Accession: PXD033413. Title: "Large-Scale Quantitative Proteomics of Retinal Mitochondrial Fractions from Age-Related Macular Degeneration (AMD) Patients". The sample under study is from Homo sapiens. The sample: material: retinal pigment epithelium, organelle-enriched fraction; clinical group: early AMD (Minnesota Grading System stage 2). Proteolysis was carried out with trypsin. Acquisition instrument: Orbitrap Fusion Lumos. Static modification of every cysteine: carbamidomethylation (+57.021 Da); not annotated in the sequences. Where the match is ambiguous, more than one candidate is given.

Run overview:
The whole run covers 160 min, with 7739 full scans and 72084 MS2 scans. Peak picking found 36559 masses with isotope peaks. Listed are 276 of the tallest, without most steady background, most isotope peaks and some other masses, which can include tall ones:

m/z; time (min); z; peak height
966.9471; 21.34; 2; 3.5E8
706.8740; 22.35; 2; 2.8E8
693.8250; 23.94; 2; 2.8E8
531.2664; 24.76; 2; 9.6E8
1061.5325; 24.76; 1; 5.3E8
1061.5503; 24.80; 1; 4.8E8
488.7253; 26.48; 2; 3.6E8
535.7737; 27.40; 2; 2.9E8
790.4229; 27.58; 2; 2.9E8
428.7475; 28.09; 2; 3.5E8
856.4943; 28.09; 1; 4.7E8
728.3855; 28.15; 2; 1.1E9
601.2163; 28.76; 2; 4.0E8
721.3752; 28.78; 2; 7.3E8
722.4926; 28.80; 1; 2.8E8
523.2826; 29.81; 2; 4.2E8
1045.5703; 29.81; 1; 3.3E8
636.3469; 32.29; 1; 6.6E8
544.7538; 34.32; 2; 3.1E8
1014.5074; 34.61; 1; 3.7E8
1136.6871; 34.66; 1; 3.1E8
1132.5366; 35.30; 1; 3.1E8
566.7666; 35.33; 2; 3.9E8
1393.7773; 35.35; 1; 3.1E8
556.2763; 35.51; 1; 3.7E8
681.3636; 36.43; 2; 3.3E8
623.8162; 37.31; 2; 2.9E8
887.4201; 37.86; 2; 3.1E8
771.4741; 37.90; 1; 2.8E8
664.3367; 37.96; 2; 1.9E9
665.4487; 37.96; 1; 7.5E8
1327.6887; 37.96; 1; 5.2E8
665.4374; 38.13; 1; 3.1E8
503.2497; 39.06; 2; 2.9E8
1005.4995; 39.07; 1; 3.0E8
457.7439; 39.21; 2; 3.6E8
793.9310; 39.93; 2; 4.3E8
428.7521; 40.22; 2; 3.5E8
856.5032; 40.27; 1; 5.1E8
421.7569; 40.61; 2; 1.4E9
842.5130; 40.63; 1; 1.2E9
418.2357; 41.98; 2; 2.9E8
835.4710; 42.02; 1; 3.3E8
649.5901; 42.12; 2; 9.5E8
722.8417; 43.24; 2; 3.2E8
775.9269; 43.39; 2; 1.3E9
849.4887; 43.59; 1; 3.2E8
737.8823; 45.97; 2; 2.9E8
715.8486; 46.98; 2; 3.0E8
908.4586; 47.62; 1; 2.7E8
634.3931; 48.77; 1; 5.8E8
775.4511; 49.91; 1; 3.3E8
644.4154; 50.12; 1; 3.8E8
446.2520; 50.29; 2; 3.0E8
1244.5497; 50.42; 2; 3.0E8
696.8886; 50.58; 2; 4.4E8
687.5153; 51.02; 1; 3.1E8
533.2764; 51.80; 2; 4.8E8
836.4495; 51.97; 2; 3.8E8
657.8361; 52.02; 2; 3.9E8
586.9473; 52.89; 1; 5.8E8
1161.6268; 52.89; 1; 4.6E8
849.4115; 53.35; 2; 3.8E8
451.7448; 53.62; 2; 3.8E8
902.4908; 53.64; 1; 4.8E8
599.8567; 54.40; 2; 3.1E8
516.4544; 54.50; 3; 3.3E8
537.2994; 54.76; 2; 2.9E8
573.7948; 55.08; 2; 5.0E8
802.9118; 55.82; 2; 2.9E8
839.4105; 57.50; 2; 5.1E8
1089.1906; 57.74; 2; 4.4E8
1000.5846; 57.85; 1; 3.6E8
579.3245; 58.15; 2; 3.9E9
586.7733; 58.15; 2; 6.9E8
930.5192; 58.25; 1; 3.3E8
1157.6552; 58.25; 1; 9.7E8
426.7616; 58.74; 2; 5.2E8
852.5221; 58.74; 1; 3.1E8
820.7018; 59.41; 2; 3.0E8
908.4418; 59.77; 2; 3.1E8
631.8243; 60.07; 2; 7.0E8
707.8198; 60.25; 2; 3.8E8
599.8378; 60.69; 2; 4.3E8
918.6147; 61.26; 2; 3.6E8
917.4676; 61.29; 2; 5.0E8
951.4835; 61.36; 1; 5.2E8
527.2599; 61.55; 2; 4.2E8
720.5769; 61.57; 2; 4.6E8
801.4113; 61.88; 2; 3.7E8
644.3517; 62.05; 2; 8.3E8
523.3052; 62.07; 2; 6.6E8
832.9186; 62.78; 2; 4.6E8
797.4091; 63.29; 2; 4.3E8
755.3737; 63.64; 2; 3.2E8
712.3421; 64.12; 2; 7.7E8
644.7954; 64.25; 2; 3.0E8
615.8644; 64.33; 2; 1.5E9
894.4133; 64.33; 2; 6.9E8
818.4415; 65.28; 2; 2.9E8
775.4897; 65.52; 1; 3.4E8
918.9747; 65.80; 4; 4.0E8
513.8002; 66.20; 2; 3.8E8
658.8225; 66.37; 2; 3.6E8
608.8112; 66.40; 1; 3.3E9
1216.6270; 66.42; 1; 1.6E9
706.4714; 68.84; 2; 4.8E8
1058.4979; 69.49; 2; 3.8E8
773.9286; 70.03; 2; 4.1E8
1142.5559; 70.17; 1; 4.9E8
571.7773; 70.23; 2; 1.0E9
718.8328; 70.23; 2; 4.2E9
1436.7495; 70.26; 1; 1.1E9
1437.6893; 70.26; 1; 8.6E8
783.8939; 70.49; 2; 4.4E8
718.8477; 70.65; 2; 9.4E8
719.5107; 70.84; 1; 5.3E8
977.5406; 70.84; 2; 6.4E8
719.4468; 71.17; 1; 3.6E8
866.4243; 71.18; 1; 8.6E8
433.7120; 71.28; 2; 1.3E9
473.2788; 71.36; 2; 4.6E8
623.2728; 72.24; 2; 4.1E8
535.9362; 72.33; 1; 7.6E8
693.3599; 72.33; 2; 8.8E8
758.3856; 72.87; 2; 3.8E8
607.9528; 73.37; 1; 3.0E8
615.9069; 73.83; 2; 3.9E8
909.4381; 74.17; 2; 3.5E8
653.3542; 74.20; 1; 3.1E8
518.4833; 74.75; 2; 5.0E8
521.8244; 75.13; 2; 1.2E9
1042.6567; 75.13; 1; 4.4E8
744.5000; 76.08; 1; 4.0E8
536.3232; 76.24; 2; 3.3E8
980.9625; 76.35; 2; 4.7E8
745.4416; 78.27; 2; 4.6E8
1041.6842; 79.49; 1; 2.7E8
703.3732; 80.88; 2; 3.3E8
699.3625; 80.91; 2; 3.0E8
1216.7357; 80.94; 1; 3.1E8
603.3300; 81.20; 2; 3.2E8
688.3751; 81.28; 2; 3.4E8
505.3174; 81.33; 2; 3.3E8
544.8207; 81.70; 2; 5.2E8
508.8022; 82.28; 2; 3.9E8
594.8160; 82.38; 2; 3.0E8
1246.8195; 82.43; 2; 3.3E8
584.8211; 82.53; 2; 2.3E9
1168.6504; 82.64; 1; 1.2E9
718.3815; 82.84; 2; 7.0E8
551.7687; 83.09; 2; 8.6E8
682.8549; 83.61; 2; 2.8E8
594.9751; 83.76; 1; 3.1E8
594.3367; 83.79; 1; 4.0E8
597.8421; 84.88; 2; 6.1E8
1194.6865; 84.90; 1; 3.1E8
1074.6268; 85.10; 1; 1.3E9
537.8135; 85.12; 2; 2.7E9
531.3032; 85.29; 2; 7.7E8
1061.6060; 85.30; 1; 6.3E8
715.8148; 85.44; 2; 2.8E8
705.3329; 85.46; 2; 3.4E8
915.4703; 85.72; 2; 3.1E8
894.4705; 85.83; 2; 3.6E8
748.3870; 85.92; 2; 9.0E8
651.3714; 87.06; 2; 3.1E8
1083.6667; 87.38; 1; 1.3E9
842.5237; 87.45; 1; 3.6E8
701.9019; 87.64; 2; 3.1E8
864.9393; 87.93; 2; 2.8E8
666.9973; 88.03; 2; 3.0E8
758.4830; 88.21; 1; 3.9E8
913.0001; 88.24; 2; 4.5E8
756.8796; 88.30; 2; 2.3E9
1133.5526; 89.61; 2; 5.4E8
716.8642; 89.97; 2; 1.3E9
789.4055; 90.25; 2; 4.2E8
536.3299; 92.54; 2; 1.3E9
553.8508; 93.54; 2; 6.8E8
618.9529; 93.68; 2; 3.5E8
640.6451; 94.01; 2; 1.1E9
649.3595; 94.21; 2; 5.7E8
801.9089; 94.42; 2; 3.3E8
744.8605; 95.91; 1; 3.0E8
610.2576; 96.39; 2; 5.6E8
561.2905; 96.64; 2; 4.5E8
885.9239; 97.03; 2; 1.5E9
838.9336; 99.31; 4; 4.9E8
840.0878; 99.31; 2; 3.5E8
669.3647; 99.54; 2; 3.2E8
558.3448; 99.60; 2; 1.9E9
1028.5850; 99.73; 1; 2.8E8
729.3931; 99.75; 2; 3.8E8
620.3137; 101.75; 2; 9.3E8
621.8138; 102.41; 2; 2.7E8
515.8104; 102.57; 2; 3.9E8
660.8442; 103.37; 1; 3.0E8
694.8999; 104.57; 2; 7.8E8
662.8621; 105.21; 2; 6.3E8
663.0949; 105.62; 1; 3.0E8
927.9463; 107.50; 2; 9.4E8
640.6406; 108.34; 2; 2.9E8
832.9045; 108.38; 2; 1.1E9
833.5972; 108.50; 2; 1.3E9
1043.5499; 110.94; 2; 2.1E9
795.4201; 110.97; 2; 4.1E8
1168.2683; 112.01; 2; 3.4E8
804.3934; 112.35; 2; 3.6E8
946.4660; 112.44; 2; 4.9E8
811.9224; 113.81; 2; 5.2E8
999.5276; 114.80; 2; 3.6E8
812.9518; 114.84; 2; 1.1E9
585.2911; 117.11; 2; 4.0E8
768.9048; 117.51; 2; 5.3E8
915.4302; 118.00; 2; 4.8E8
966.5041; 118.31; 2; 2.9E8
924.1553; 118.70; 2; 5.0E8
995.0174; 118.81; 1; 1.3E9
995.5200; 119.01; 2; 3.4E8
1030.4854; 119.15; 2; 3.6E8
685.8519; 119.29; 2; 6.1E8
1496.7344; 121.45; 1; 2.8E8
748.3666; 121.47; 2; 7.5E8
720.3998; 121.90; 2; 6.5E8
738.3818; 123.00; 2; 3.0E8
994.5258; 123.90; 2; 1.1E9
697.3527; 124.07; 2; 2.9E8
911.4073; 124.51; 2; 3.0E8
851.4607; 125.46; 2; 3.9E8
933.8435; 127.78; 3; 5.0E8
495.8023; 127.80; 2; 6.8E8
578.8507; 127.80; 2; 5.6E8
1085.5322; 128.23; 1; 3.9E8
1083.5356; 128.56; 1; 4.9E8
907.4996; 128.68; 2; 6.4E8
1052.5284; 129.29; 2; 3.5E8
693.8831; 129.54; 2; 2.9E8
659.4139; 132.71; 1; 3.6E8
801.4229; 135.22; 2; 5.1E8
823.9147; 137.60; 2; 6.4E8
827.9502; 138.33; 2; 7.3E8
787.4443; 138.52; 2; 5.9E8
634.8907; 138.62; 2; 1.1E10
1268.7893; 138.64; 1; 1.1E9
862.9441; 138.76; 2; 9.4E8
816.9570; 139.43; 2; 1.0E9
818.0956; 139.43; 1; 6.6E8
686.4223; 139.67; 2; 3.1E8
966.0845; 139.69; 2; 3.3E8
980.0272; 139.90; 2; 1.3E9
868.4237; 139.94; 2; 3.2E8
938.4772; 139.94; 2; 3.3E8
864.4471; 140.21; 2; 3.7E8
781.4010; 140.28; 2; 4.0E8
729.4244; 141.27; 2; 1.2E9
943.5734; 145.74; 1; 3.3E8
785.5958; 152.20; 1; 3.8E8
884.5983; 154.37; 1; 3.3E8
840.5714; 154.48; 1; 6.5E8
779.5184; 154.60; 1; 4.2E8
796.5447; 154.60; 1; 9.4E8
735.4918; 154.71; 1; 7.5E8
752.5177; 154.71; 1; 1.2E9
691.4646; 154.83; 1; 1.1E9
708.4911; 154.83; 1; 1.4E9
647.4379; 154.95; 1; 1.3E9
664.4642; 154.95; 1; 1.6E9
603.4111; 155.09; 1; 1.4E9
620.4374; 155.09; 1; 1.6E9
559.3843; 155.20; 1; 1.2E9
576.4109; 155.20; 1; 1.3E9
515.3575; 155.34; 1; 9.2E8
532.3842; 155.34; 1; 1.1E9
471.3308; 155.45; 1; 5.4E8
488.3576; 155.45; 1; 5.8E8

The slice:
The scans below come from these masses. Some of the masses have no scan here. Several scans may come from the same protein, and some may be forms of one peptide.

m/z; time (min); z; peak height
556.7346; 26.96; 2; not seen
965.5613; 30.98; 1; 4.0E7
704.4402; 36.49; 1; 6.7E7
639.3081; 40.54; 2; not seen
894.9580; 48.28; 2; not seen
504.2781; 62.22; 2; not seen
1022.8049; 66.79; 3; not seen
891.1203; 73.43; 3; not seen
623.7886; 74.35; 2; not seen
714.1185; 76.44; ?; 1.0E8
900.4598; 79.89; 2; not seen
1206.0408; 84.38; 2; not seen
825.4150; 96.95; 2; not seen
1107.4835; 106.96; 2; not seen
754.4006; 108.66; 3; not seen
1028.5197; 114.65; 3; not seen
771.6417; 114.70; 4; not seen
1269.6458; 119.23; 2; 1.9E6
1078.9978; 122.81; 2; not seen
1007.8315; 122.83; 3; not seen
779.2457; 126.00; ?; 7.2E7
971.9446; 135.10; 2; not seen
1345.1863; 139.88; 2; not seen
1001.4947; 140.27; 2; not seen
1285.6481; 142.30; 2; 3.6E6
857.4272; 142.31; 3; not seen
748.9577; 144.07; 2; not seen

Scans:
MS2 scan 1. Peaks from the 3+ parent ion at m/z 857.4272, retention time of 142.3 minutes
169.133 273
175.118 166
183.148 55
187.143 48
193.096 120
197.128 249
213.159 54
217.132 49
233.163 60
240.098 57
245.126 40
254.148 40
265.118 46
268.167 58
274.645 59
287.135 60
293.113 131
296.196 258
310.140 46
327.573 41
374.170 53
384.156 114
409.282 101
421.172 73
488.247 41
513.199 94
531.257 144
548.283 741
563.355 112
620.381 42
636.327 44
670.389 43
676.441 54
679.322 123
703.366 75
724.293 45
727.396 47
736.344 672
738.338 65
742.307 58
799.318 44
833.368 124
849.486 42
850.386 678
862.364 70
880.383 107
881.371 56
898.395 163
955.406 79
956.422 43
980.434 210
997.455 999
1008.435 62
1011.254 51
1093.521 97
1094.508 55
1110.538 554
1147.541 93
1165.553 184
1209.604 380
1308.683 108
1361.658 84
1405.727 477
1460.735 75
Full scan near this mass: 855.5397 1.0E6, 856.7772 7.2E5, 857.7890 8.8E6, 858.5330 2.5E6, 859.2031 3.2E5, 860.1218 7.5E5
Matched peaks: [(169.133, "internal-PV-CO"), (175.118, "y1"), (193.096, "a2"), (197.128, "internal-PV"), (213.159, "internal-VL"), (217.132, "internal-PF-CO"), (245.126, "internal-PF"), (254.148, "internal-VGP"), (265.118, "internal-YE-CO"), (268.167, "internal-GPL"), (274.645, "y4++"), (287.135, "y2-NH3"), (293.113, "internal-YE"), (296.196, "internal-PVV"), (374.170, "internal-PFE"), (384.156, "b3"), (409.282, "internal-LPVV"), (421.172, "internal-YEQ"), (513.199, "b4"), (531.257, "y4-NH3"), (548.283, "y4"), (670.389, "internal-PVVLFN"), (679.322, "y5"), (703.366, "y12++"), (724.293, "b6-H2O"), (736.344, "y6"), (742.307, "b6"), (799.318, "b7"), (833.368, "y7-NH3"), (850.386, "y7"), (880.383, "b8-H2O"), (881.371, "b8-NH3"), (898.395, "b8"), (955.406, "b9"), (980.434, "y8-NH3"), (997.455, "y8"), (1093.521, "y9-NH3"), (1110.538, "y9"), (1147.541, "b11-H2O"), (1165.553, "b11"), (1209.604, "y10"), (1308.683, "y11"), (1361.658, "b13"), (1405.727, "y12"), (1460.735, "b14")]
Putative peptide: GYYEQTGVGPLPVVLFNGMPFER [99%]

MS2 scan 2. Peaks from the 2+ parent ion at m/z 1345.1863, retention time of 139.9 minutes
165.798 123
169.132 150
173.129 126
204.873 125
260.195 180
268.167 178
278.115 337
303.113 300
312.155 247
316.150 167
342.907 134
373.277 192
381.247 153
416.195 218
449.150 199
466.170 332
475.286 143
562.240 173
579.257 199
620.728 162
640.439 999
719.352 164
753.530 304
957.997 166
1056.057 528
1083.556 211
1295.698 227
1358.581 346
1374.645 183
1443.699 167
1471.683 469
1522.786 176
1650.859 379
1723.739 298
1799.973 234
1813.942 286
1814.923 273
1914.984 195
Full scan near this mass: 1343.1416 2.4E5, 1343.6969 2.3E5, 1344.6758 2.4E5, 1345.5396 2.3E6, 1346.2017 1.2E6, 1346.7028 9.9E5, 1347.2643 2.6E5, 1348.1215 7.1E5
Matched peaks: [(260.195, "y2"), (268.167, "internal-GLP"), (278.115, "b2"), (303.113, "internal-NMG"), (312.155, "internal-PVD"), (373.277, "y3"), (381.247, "internal-LPAV"), (416.195, "internal-NMGL"), (449.150, "b4-NH3"), (466.170, "b4"), (562.240, "b5-NH3"), (579.257, "b5"), (640.439, "y6"), (753.530, "y7"), (957.997, "y16++"), (1056.057, "y18++"), (1799.973, "y15"), (1914.984, "y16")]
Putative peptide: YNMGLPVDFDQYNELHLPAVILK [90%]
Likely interfering peptide: VDTVEDFAYGANILVNHLDESLQK (2+), giving b3 316.150, y4 475.286, y6 719.352, y16 1813.942

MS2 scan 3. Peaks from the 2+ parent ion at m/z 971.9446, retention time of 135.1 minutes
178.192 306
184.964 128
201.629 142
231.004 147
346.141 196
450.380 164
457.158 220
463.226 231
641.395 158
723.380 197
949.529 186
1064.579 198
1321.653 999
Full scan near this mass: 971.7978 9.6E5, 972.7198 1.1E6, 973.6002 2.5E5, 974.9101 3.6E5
Matched peaks: [(457.158, "b4-H2O"), (463.226, "y4"), (723.380, "y6"), (949.529, "y8"), (1064.579, "y9"), (1321.653, "y11")]
Putative peptide: EDETFPCDLIFLSSNR [90%]

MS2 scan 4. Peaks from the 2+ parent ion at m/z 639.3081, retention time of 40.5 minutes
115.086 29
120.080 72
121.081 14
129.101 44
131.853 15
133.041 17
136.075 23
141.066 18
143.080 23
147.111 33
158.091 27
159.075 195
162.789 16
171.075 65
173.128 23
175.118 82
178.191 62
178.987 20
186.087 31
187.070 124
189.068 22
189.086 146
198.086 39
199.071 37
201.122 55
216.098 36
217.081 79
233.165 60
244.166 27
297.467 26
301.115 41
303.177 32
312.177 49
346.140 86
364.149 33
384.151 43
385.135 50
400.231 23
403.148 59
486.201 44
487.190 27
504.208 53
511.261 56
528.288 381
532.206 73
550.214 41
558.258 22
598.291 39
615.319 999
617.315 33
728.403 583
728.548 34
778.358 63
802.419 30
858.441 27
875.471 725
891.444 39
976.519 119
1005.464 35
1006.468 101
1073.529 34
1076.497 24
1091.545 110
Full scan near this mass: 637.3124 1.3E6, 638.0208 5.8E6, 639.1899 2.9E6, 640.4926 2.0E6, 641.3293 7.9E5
Matched peaks: nothing assigned
Putative peptide: no peptide assigned

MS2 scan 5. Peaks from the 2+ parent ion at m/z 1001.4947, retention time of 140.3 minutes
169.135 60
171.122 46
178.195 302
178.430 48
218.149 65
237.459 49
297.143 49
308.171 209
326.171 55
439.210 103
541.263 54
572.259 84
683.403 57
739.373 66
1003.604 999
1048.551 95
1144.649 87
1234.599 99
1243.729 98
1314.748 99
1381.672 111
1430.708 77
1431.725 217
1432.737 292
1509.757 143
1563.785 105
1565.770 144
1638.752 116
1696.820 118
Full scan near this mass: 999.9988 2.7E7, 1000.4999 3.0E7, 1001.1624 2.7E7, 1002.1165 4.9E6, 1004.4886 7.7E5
Matched peaks: [(218.149, "y2"), (1509.757, "y14"), (1565.770, "b15"), (1696.820, "b16")]
Putative peptide: VSFTGSVPTGMKIMEMSAK via the M+1 peak [60%]

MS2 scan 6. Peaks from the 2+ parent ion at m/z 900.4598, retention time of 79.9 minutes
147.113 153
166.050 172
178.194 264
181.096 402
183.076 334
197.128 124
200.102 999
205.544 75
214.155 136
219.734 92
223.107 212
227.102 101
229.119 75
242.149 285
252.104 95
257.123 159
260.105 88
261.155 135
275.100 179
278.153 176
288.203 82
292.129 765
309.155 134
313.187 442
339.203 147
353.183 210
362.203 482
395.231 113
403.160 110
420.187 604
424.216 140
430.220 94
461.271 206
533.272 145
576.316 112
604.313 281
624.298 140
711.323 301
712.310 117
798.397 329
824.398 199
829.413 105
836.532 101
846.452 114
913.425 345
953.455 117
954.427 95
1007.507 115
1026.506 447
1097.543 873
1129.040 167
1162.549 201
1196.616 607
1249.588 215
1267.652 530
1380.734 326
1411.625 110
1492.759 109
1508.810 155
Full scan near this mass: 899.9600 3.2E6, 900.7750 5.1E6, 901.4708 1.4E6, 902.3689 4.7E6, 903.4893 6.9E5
Matched peaks: [(147.113, "y1"), (214.155, "internal-QL-CO"), (229.119, "internal-LD"), (242.149, "internal-QL"), (257.123, "internal-QQ"), (261.155, "y2"), (275.100, "b2-NH3"), (292.129, "b2"), (313.187, "internal-QLA"), (362.203, "y3"), (403.160, "b3-NH3"), (420.187, "b3"), (461.271, "y4"), (533.272, "b4"), (576.316, "a5"), (604.313, "b5"), (798.397, "y7"), (913.425, "y8"), (1026.506, "y9"), (1097.543, "y10"), (1196.616, "y11"), (1267.652, "y12"), (1380.734, "y13")]
Putative peptide: YQQLAVALDSSYVTNK [99%]

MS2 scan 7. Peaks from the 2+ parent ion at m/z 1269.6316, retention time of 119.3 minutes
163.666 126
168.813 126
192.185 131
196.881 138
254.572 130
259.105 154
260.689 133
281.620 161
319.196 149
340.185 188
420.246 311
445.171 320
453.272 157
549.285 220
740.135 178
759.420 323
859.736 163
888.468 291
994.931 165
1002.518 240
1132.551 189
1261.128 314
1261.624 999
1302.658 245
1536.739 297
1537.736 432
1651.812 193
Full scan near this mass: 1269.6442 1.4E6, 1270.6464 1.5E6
Matched peaks: [(259.105, "b2-NH3"), (319.196, "y3"), (340.185, "internal-EPL"), (420.246, "y4"), (445.171, "b4-NH3"), (549.285, "y5"), (759.420, "y7"), (888.468, "y8"), (1002.518, "b9"), (1132.551, "y10"), (1261.128, "precursor-NH3++"), (1302.658, "y12"), (1536.739, "y14"), (1537.736, "y14 M+1")]
Putative peptide: QFEGLADKLSFGLEDEPLETATK [90%]

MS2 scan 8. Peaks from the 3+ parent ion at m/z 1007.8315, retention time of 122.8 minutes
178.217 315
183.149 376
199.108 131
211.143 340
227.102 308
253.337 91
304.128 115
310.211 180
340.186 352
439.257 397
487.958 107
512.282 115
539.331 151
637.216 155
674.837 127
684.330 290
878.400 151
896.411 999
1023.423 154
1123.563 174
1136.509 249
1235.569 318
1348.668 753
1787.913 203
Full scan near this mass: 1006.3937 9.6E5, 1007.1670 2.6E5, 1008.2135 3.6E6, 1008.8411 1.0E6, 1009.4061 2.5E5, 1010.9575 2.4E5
Matched peaks: [(183.149, "internal-PI-CO"), (199.108, "internal-EP-CO"), (211.143, "internal-PI"), (227.102, "internal-EP"), (304.128, "b3-H2O"), (310.211, "internal-IVP"), (340.186, "internal-PEI"), (439.257, "internal-PIVE"), (512.282, "y4"), (637.216, "internal-PDGDHD"), (674.837, "y12++"), (684.330, "y6"), (878.400, "y8-H2O"), (896.411, "y8"), (1023.423, "b9"), (1136.509, "b10"), (1235.569, "b11"), (1348.668, "y12")]
Putative peptide: YASICQQN[Deamidated]GIVPIVEPEILPDGDHDLK [80%]

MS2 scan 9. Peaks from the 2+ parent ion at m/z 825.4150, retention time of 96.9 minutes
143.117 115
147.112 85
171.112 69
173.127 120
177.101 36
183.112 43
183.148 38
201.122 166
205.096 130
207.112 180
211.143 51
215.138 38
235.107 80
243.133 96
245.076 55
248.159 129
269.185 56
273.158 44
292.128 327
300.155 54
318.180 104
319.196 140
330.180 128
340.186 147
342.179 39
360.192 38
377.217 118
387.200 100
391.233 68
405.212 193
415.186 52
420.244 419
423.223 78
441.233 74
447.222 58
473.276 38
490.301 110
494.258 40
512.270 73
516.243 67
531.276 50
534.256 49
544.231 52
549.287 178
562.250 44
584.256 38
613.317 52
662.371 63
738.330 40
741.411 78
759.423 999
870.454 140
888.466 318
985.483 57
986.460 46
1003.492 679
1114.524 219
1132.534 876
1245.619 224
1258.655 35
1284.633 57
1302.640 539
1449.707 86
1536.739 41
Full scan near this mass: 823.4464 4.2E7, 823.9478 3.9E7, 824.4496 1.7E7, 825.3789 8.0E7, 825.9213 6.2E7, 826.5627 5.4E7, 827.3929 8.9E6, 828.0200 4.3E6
Against scan 7, the neutral mass is about 888.43 Da lighter. Shared peaks include scan 7's y3, y4, y5, y7, y8, y10, y12 and y14.
Matched peaks: [(143.117, "internal-GL-CO"), (147.112, "y1"), (171.112, "internal-GL"), (173.127, "a2"), (177.101, "internal-FG-CO"), (183.112, "b2-H2O"), (183.148, "internal-PL-CO"), (201.122, "b2"), (205.096, "internal-FG"), (207.112, "internal-SF-CO"), (211.143, "internal-PL"), (215.138, "internal-LE-CO"), (235.107, "internal-SF"), (243.133, "internal-LE"), (245.076, "internal-ED"), (248.159, "y2"), (292.128, "internal-SFG"), (300.155, "internal-GLE"), (318.180, "internal-FGL"), (319.196, "y3"), (330.180, "b3-H2O"), (340.186, "internal-EPL"), (377.217, "a4"), (387.200, "b4-H2O"), (405.212, "b4"), (420.244, "y4"), (441.233, "internal-PLET"), (447.222, "internal-FGLE"), (512.270, "internal-PLETA"), (531.276, "y5-H2O"), (549.287, "y5"), (613.317, "internal-PLETAT"), (662.371, "y6"), (741.411, "y7-H2O"), (759.423, "y7"), (870.454, "y8-H2O"), (888.466, "y8"), (985.483, "y9-H2O"), (986.460, "y9-NH3"), (1003.492, "y9"), (1114.524, "y10-H2O"), (1132.534, "y10"), (1245.619, "y11"), (1284.633, "y12-H2O"), (1302.640, "y12"), (1449.707, "y13"), (1536.739, "y14")]
Putative peptide: LSFGLEDEPLETATK [99%]

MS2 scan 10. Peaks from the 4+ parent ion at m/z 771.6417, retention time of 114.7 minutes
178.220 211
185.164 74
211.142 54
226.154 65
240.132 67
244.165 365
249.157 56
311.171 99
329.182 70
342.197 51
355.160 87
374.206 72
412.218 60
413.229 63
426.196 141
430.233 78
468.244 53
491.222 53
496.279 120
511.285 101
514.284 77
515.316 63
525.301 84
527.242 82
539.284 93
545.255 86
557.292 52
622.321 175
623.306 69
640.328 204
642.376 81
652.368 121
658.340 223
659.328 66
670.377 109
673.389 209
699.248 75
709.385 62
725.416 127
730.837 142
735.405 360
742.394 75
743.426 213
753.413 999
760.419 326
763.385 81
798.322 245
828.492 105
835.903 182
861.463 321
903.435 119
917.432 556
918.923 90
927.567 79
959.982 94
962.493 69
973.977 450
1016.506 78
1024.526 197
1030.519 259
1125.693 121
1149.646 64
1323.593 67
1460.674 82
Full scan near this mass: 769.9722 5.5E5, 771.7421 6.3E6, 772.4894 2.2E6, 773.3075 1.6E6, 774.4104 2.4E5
Matched peaks: [(226.154, "y2-H2O"), (244.165, "y2"), (249.157, "y5-H2O++"), (374.206, "internal-PLY"), (515.316, "y5"), (545.255, "b10-H2O++"), (673.389, "y7"), (699.248, "b6"), (730.837, "b13++"), (760.419, "y8"), (798.322, "b7"), (835.903, "b15++"), (861.463, "y9"), (917.432, "b16++"), (973.977, "b17++"), (1024.526, "y10"), (1030.519, "b18++"), (1323.593, "b12"), (1460.674, "b13")]
Putative peptide: AQSHDCVPVLSEHPLYILYTSGTTGLPK [90%]

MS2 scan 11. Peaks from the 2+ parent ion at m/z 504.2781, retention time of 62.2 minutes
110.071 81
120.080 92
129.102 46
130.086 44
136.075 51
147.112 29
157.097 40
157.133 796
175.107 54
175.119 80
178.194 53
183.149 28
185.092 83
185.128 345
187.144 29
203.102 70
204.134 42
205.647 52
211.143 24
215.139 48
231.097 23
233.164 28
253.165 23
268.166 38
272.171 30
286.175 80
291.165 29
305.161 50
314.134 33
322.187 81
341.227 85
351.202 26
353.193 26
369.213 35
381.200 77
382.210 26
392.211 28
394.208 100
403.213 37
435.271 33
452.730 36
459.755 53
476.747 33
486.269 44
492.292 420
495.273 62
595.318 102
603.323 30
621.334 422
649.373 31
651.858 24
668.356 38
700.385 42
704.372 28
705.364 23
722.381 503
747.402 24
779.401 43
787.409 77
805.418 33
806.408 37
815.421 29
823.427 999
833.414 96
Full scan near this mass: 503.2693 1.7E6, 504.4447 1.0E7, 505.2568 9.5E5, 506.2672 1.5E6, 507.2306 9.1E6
Matched peaks: [(120.080, "imm(F)"), (157.133, "a2"), (175.107, "internal-TT-CO"), (175.119, "y1"), (185.092, "internal-TT-H2O"), (185.128, "b2"), (187.144, "internal-LT-CO"), (203.102, "internal-TT"), (215.139, "internal-LT"), (231.097, "internal-TE"), (268.166, "b3-H2O"), (286.175, "b3"), (305.161, "y2-NH3"), (322.187, "y2"), (369.213, "b4-H2O"), (403.213, "y7-H2O++"), (435.271, "y3"), (459.755, "y8-H2O++"), (492.292, "y4"), (495.273, "precursor-H2O++"), (603.323, "y5-H2O"), (621.334, "y5"), (668.356, "b7-H2O"), (704.372, "y6-H2O"), (722.381, "y6"), (805.418, "y7-H2O"), (806.408, "y7-NH3"), (815.421, "b8-H2O"), (823.427, "y7")]
Putative peptide: ALTTEGIFR [99%]

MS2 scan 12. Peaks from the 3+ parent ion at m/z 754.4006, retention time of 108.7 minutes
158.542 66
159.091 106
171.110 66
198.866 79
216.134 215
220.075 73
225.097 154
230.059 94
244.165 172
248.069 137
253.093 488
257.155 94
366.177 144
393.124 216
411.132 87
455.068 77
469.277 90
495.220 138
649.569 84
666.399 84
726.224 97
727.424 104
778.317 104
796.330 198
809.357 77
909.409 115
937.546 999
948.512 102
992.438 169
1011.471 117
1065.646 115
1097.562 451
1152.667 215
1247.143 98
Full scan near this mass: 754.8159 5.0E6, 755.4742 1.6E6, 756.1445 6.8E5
Matched peaks: [(159.091, "imm(W)"), (216.134, "internal-SK"), (225.097, "a2"), (253.093, "b2"), (366.177, "b3"), (469.277, "y8++"), (495.220, "b4"), (778.317, "b6-H2O"), (796.330, "b6"), (909.409, "b7"), (937.546, "y8"), (948.512, "y16++"), (992.438, "b8-H2O"), (1065.646, "y9"), (1152.667, "y10")]
Putative peptide: DHLEWDLTVSKPLNVELPR [99%]

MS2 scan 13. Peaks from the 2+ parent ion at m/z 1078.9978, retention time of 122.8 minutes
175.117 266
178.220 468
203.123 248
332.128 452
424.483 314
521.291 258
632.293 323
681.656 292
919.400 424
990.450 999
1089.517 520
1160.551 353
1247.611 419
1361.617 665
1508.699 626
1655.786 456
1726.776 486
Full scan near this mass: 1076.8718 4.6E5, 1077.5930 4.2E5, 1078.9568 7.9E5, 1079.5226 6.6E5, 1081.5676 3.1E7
Matched peaks: [(175.117, "y1"), (332.128, "b3"), (632.293, "y5"), (919.400, "y8"), (990.450, "y9"), (1089.517, "y10"), (1160.551, "y11"), (1361.617, "y13"), (1508.699, "y14"), (1655.786, "y15"), (1726.776, "y16")]
Putative peptide: EAMVAFFNSAVASAEEEQAR [99%]

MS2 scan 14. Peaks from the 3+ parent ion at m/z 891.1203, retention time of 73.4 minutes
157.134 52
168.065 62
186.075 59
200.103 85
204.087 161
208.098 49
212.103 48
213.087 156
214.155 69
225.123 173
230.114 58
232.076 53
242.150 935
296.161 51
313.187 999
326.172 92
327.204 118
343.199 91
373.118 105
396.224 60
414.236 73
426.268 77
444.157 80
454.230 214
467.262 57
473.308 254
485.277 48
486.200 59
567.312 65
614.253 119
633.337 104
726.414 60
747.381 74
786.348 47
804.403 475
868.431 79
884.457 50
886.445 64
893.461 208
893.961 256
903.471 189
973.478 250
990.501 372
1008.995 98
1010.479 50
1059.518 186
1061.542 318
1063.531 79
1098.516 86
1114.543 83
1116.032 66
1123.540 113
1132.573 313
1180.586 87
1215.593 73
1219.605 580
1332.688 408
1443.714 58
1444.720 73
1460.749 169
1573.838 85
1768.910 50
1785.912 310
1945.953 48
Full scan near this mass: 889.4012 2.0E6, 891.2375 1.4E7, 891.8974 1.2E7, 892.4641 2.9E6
Matched peaks: [(200.103, "internal-QA"), (212.103, "internal-QT-H2O"), (213.087, "internal-PD"), (214.155, "a2"), (225.123, "b2-NH3"), (230.114, "internal-QT"), (232.076, "internal-AC"), (242.150, "b2"), (296.161, "b3-NH3"), (313.187, "b3"), (326.172, "internal-PDL"), (327.204, "internal-PTK"), (343.199, "internal-LQT"), (373.118, "internal-CPD"), (414.236, "internal-ALQT"), (426.268, "b4"), (444.157, "internal-ACPD"), (454.230, "internal-PDLQ"), (473.308, "y4"), (486.200, "internal-CPDL"), (567.312, "internal-PDLQL"), (633.337, "y5"), (726.414, "b7"), (747.381, "y6"), (804.403, "y7"), (868.431, "b8-H2O"), (884.457, "y17-H2O++"), (886.445, "b8"), (893.461, "y17++"), (893.961, "y17++ M+1"), (903.471, "y8"), (973.478, "y18++"), (990.501, "y9"), (1008.995, "y19++"), (1059.518, "y20++"), (1061.542, "y10"), (1098.516, "b10"), (1114.543, "y21-H2O++"), (1123.540, "y21++"), (1132.573, "y11"), (1219.605, "y12"), (1332.688, "y13"), (1443.714, "y14-NH3"), (1444.720, "y14-NH3 M+1"), (1460.749, "y14"), (1573.838, "y15"), (1785.912, "y17"), (1945.953, "y18")]
Putative peptide: IQALQTACPDLQLSAASVGNCPTKK [99%]

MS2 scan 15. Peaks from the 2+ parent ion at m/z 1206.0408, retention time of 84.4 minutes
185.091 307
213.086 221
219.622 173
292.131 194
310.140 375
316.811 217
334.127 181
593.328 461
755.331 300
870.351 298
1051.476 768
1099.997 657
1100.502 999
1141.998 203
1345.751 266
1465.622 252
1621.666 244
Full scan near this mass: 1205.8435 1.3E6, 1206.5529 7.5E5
Matched peaks: [(185.091, "a2"), (213.086, "b2"), (292.131, "b3-H2O"), (310.140, "b3"), (755.331, "y6"), (870.351, "y7"), (1051.476, "y19++"), (1099.997, "y20++"), (1100.502, "y20++ M+1"), (1465.622, "y12")]
Putative peptide: DPPPPGTQGVVYFADDDNTYSR [60%]

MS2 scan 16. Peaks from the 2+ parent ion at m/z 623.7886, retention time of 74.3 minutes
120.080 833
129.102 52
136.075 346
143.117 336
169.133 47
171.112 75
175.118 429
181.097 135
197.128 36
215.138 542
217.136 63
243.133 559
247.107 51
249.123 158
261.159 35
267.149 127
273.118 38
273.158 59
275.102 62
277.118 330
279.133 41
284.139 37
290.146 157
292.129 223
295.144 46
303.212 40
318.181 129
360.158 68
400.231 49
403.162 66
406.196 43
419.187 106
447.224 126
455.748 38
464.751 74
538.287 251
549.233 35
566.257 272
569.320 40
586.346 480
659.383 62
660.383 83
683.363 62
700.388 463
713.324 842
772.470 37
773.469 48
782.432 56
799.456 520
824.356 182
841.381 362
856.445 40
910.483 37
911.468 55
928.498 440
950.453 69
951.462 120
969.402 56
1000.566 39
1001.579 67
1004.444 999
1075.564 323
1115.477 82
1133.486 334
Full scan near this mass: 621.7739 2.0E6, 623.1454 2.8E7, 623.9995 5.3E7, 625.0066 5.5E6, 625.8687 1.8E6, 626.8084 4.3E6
Matched peaks: [(120.080, "imm(F)"), (136.075, "imm(Y)"), (175.118, "y1"), (215.138, "a2"), (243.133, "b2"), (249.123, "internal-FE-CO"), (267.149, "internal-FF-CO"), (273.118, "y2-NH3"), (277.118, "internal-FE"), (290.146, "y2"), (292.129, "internal-YQ"), (295.144, "internal-FF"), (406.196, "b3"), (419.187, "y3"), (549.233, "y4-NH3"), (566.257, "y4"), (713.324, "y5"), (824.356, "y6-NH3"), (841.381, "y6"), (1004.444, "y7"), (1115.477, "y8-H2O"), (1133.486, "y8")]
Putative peptide: IEYQFFEDR [99%]
Likely interfering peptide: GLFEVNPWKR (2+), giving b2 171.112, y2 303.212, b3 318.181, b4 447.224, y4 586.346, y5 700.388, y6 799.456, y7 928.498, y8 1075.564

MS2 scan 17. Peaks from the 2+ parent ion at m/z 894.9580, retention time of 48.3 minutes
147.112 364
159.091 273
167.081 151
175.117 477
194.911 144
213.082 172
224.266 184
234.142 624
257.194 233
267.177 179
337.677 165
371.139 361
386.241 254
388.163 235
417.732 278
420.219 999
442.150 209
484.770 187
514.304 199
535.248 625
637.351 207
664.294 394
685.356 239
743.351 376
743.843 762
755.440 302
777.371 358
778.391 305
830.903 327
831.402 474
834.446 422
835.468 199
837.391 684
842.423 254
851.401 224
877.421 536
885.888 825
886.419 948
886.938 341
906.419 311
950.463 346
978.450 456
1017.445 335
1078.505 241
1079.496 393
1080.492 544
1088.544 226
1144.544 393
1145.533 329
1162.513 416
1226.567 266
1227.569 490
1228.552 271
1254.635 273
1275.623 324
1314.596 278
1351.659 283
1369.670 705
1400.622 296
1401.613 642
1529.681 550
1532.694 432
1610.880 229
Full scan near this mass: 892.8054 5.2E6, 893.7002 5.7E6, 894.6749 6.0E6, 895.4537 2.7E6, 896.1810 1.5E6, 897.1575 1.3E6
Matched peaks: [(147.112, "y1"), (159.091, "imm(W)"), (234.142, "y2"), (257.194, "b2"), (386.241, "b3"), (420.219, "y3"), (514.304, "b4"), (535.248, "y4"), (664.294, "y5"), (685.356, "b11++"), (755.440, "b6"), (777.371, "y6"), (778.391, "b12++"), (830.903, "y13++"), (831.402, "y13++ M+1"), (906.419, "y7"), (1017.445, "y8-NH3"), (1144.544, "y9-H2O"), (1145.533, "y9-NH3"), (1162.513, "y9"), (1275.623, "y10"), (1351.659, "b11-H2O"), (1369.670, "b11"), (1532.694, "y12")]
Putative peptide: KKEQLQQEIEDWSK [99%]

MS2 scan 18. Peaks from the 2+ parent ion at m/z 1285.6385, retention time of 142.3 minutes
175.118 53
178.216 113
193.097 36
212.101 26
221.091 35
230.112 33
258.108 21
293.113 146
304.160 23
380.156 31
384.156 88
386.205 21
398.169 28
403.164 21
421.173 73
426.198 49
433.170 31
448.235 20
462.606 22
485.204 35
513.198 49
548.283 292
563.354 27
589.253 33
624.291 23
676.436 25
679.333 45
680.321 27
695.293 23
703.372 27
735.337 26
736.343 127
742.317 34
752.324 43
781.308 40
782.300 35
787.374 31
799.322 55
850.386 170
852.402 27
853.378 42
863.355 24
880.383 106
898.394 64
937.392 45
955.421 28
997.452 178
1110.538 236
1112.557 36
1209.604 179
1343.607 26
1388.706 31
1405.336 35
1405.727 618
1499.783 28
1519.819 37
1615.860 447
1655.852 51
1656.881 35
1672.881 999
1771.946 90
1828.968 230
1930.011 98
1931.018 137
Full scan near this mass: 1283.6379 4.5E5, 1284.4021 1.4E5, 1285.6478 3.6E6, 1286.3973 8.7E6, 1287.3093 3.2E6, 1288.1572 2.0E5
Same neutral mass as scan 1, at another charge and at about the same time. Shared peaks include scan 1's y4, y6, y7, y8, y9, y10, y12 and y12++.
Matched peaks: [(175.118, "y1"), (193.097, "a2"), (212.101, "internal-QT-H2O"), (221.091, "b2"), (230.112, "internal-QT"), (258.108, "internal-EQ"), (293.113, "internal-YE"), (304.160, "y2"), (384.156, "b3"), (386.205, "internal-QTGV"), (403.164, "internal-YEQ-H2O"), (421.173, "internal-YEQ"), (485.204, "a4"), (513.198, "b4"), (548.283, "y4"), (703.372, "y12++"), (736.343, "y6"), (781.308, "b7-H2O"), (782.300, "b7-NH3"), (799.322, "b7"), (850.386, "y7"), (880.383, "b8-H2O"), (898.394, "b8"), (937.392, "b9-H2O"), (955.421, "b9"), (997.452, "y8"), (1110.538, "y9"), (1209.604, "y10"), (1388.706, "y12-NH3"), (1405.727, "y12"), (1615.860, "y14"), (1655.852, "y15-NH3"), (1672.881, "y15"), (1771.946, "y16"), (1828.968, "y17"), (1930.011, "y18"), (1931.018, "y18 M+1")]
Putative peptide: GYYEQTGVGPLPVVLFNGMPFER [99%]

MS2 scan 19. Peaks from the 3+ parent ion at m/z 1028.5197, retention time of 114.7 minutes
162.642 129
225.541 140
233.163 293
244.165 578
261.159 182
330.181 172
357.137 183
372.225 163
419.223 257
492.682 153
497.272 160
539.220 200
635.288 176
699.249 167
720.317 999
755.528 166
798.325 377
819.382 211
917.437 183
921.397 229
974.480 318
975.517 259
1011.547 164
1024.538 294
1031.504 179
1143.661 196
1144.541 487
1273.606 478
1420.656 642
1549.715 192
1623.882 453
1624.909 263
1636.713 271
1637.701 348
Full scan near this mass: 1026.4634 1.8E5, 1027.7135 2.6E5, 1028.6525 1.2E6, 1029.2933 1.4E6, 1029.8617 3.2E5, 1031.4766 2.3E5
The same neutral mass as scan 10, at another charge and at about the same time. Recurring here: scan 10's b6, b7, b16++, y2 and y10.
Matched peaks: [(244.165, "y2"), (539.220, "b5"), (699.249, "b6"), (798.325, "b7"), (917.437, "b16++"), (1024.538, "y10"), (1623.882, "y15")]
Putative peptide: AQSHDCVPVLSEHPLYILYTSGTTGLPK [90%]

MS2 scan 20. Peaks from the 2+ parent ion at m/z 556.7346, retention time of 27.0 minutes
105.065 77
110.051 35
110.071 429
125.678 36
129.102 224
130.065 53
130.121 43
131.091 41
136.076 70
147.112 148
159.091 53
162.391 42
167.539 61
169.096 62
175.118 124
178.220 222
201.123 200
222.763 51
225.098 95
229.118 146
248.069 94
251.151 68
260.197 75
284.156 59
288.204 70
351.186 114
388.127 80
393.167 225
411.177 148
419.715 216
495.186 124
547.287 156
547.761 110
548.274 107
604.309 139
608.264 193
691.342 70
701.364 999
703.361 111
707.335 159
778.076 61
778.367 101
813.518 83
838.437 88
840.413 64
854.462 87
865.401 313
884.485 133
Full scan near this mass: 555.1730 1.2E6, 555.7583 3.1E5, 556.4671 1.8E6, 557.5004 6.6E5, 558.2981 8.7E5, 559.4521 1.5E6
Matched peaks: [(175.118, "y1"), (248.069, "b2"), (388.127, "b4-H2O"), (495.186, "y3"), (608.264, "y4"), (707.335, "y5"), (778.367, "y6"), (865.401, "y7")]
Putative peptide: SCSAVLCCR [99%]

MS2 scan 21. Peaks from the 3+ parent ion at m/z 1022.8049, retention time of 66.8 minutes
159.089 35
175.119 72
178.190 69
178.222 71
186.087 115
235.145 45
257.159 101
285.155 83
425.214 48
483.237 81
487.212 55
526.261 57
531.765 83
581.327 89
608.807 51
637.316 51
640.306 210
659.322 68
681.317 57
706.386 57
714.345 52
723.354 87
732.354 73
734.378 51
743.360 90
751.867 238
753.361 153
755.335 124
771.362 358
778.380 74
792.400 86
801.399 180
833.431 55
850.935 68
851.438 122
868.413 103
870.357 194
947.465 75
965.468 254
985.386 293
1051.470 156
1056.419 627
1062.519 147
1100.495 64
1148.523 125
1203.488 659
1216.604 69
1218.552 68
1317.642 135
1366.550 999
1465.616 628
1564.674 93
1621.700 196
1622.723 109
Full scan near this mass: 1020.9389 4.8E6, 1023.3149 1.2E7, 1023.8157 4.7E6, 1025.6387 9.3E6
Matched peaks: [(175.119, "y1"), (186.087, "b3"), (257.159, "a4"), (285.155, "b4"), (425.214, "y3"), (483.237, "b11++"), (526.261, "y4"), (531.765, "b12++"), (608.807, "b14++"), (640.306, "y5"), (659.322, "b15++"), (714.345, "b16-H2O++"), (723.354, "b16++"), (751.867, "b17++"), (755.335, "y6"), (771.362, "b9"), (792.400, "b18-H2O++"), (801.399, "b18++"), (850.935, "b19++"), (851.438, "b19++ M+1"), (868.413, "b10"), (870.357, "y7"), (947.465, "b11-H2O"), (965.468, "b11"), (985.386, "y8"), (1051.470, "y19++"), (1056.419, "y9"), (1062.519, "b12"), (1148.523, "y21++"), (1203.488, "y10"), (1216.604, "b14"), (1317.642, "b15"), (1366.550, "y11"), (1465.616, "y12"), (1564.674, "y13"), (1621.700, "y14")]
Putative peptide: GGAVGGEKDPPPPGTQGVVYFADDDNTYSR [99%]

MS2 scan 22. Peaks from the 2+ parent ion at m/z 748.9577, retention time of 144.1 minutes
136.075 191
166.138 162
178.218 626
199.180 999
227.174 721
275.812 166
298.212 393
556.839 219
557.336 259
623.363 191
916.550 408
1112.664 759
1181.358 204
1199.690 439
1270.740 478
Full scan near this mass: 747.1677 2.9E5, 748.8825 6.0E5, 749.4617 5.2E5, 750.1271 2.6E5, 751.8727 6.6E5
Matched peaks: [(199.180, "a2"), (227.174, "b2"), (298.212, "b3"), (556.839, "y10++"), (557.336, "y10++ M+1"), (916.550, "y8"), (1112.664, "y10"), (1270.740, "y12")]
Putative peptide: ILASPVE[Methyl]LALVVMK [35%]

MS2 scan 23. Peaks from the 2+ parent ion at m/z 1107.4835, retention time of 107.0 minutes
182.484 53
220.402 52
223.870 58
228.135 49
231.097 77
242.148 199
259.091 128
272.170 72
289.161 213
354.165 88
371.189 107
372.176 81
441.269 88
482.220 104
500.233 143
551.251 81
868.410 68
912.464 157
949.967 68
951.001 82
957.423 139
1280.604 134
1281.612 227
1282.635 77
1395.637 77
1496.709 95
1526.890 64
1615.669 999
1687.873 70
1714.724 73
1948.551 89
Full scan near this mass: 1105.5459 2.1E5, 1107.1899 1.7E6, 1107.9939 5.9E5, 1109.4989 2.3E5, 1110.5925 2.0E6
Matched peaks: [(228.135, "internal-QV"), (231.097, "a2"), (242.148, "internal-LQ"), (259.091, "b2"), (289.161, "y3"), (354.165, "b3-H2O"), (371.189, "internal-ELQ"), (372.176, "b3"), (482.220, "b4-H2O"), (500.233, "b4"), (551.251, "y5"), (957.423, "y8"), (1615.669, "y14"), (1714.724, "y15")]
Putative peptide: EELQVPTDETDFVCFDGGR [90%]

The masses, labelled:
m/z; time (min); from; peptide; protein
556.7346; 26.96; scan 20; SCSAVLCCR; ATP11A
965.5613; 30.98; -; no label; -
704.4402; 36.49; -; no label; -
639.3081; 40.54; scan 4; no label; -
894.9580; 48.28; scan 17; KKEQLQQEIEDWSK; MIA3
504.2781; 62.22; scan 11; ALTTEGIFR; ARHGAP1
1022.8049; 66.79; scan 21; GGAVGGEKDPPPPGTQGVVYFADDDNTYSR; B3GAT3
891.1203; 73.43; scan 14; IQALQTACPDLQLSAASVGNCPTKK; PCM1
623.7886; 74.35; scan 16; IEYQFFEDR; UGGT1
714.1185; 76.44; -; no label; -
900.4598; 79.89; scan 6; YQQLAVALDSSYVTNK; GOLGA2
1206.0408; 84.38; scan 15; DPPPPGTQGVVYFADDDNTYSR (uncertain); B3GAT3, if the peptide is right
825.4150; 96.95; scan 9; LSFGLEDEPLETATK; ERLIN2
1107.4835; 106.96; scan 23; EELQVPTDETDFVCFDGGR; MIA3
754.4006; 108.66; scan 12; DHLEWDLTVSKPLNVELPR; PORCN
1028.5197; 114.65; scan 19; AQSHDCVPVLSEHPLYILYTSGTTGLPK; ACSS3
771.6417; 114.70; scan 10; AQSHDCVPVLSEHPLYILYTSGTTGLPK; ACSS3
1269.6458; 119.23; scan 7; QFEGLADKLSFGLEDEPLETATK; ERLIN2
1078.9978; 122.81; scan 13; EAMVAFFNSAVASAEEEQAR; GOLGA2
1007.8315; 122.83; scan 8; YASICQQN[Deamidated]GIVPIVEPEILPDGDHDLK (uncertain); ALDOA (or a close relative), if the peptide is right
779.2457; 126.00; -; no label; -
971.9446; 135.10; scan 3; EDETFPCDLIFLSSNR; ATP11A
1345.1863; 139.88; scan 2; YNMGLPVDFDQYNELHLPAVILK; ARHGAP1
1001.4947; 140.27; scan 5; VSFTGSVPTGMKIMEMSAK via the M+1 peak (uncertain); ALDH9A1, if the peptide is right
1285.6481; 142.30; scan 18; GYYEQTGVGPLPVVLFNGMPFER; UGGT1
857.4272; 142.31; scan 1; GYYEQTGVGPLPVVLFNGMPFER; UGGT1
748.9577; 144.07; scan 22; ILASPVE[Methyl]LALVVMK (only a guess); UGGT1, if the peptide is right

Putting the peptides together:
- Scans 1, 16 and 18: 2 peptides of UDP-glucose:glycoprotein glucosyltransferase 1 (UGGT1, Q9NYU2). These scans cover residues 621-643 and 964-972 of its 1555 residues. Scan 22 may belong here too.
- Scans 2 and 11: 2 peptides of Rho GTPase-activating protein 1 (ARHGAP1, Q07960). These scans cover residues 274-282 and 297-319 of its 439 residues.
- Scans 3 and 20: 2 peptides of Phospholipid-transporting ATPase IH (ATP11A, P98196). These scans cover residues 156-171 and 790-798 of its 1134 residues.
- Scans 6 and 13: 2 peptides of Golgin subfamily A member 2 (GOLGA2, Q08379). These scans cover residues 163-178 and 734-753 of its 1002 residues.
- Scans 7 and 9: 2 peptides of Erlin-2 (ERLIN2, O94905). These scans cover residues 315-337 of its 339 residues.
- Scans 17 and 23: 2 peptides of Transport and Golgi organization protein 1 homolog (MIA3, Q5JRA6). These scans cover residues 111-129 and 1359-1372 of its 1907 residues.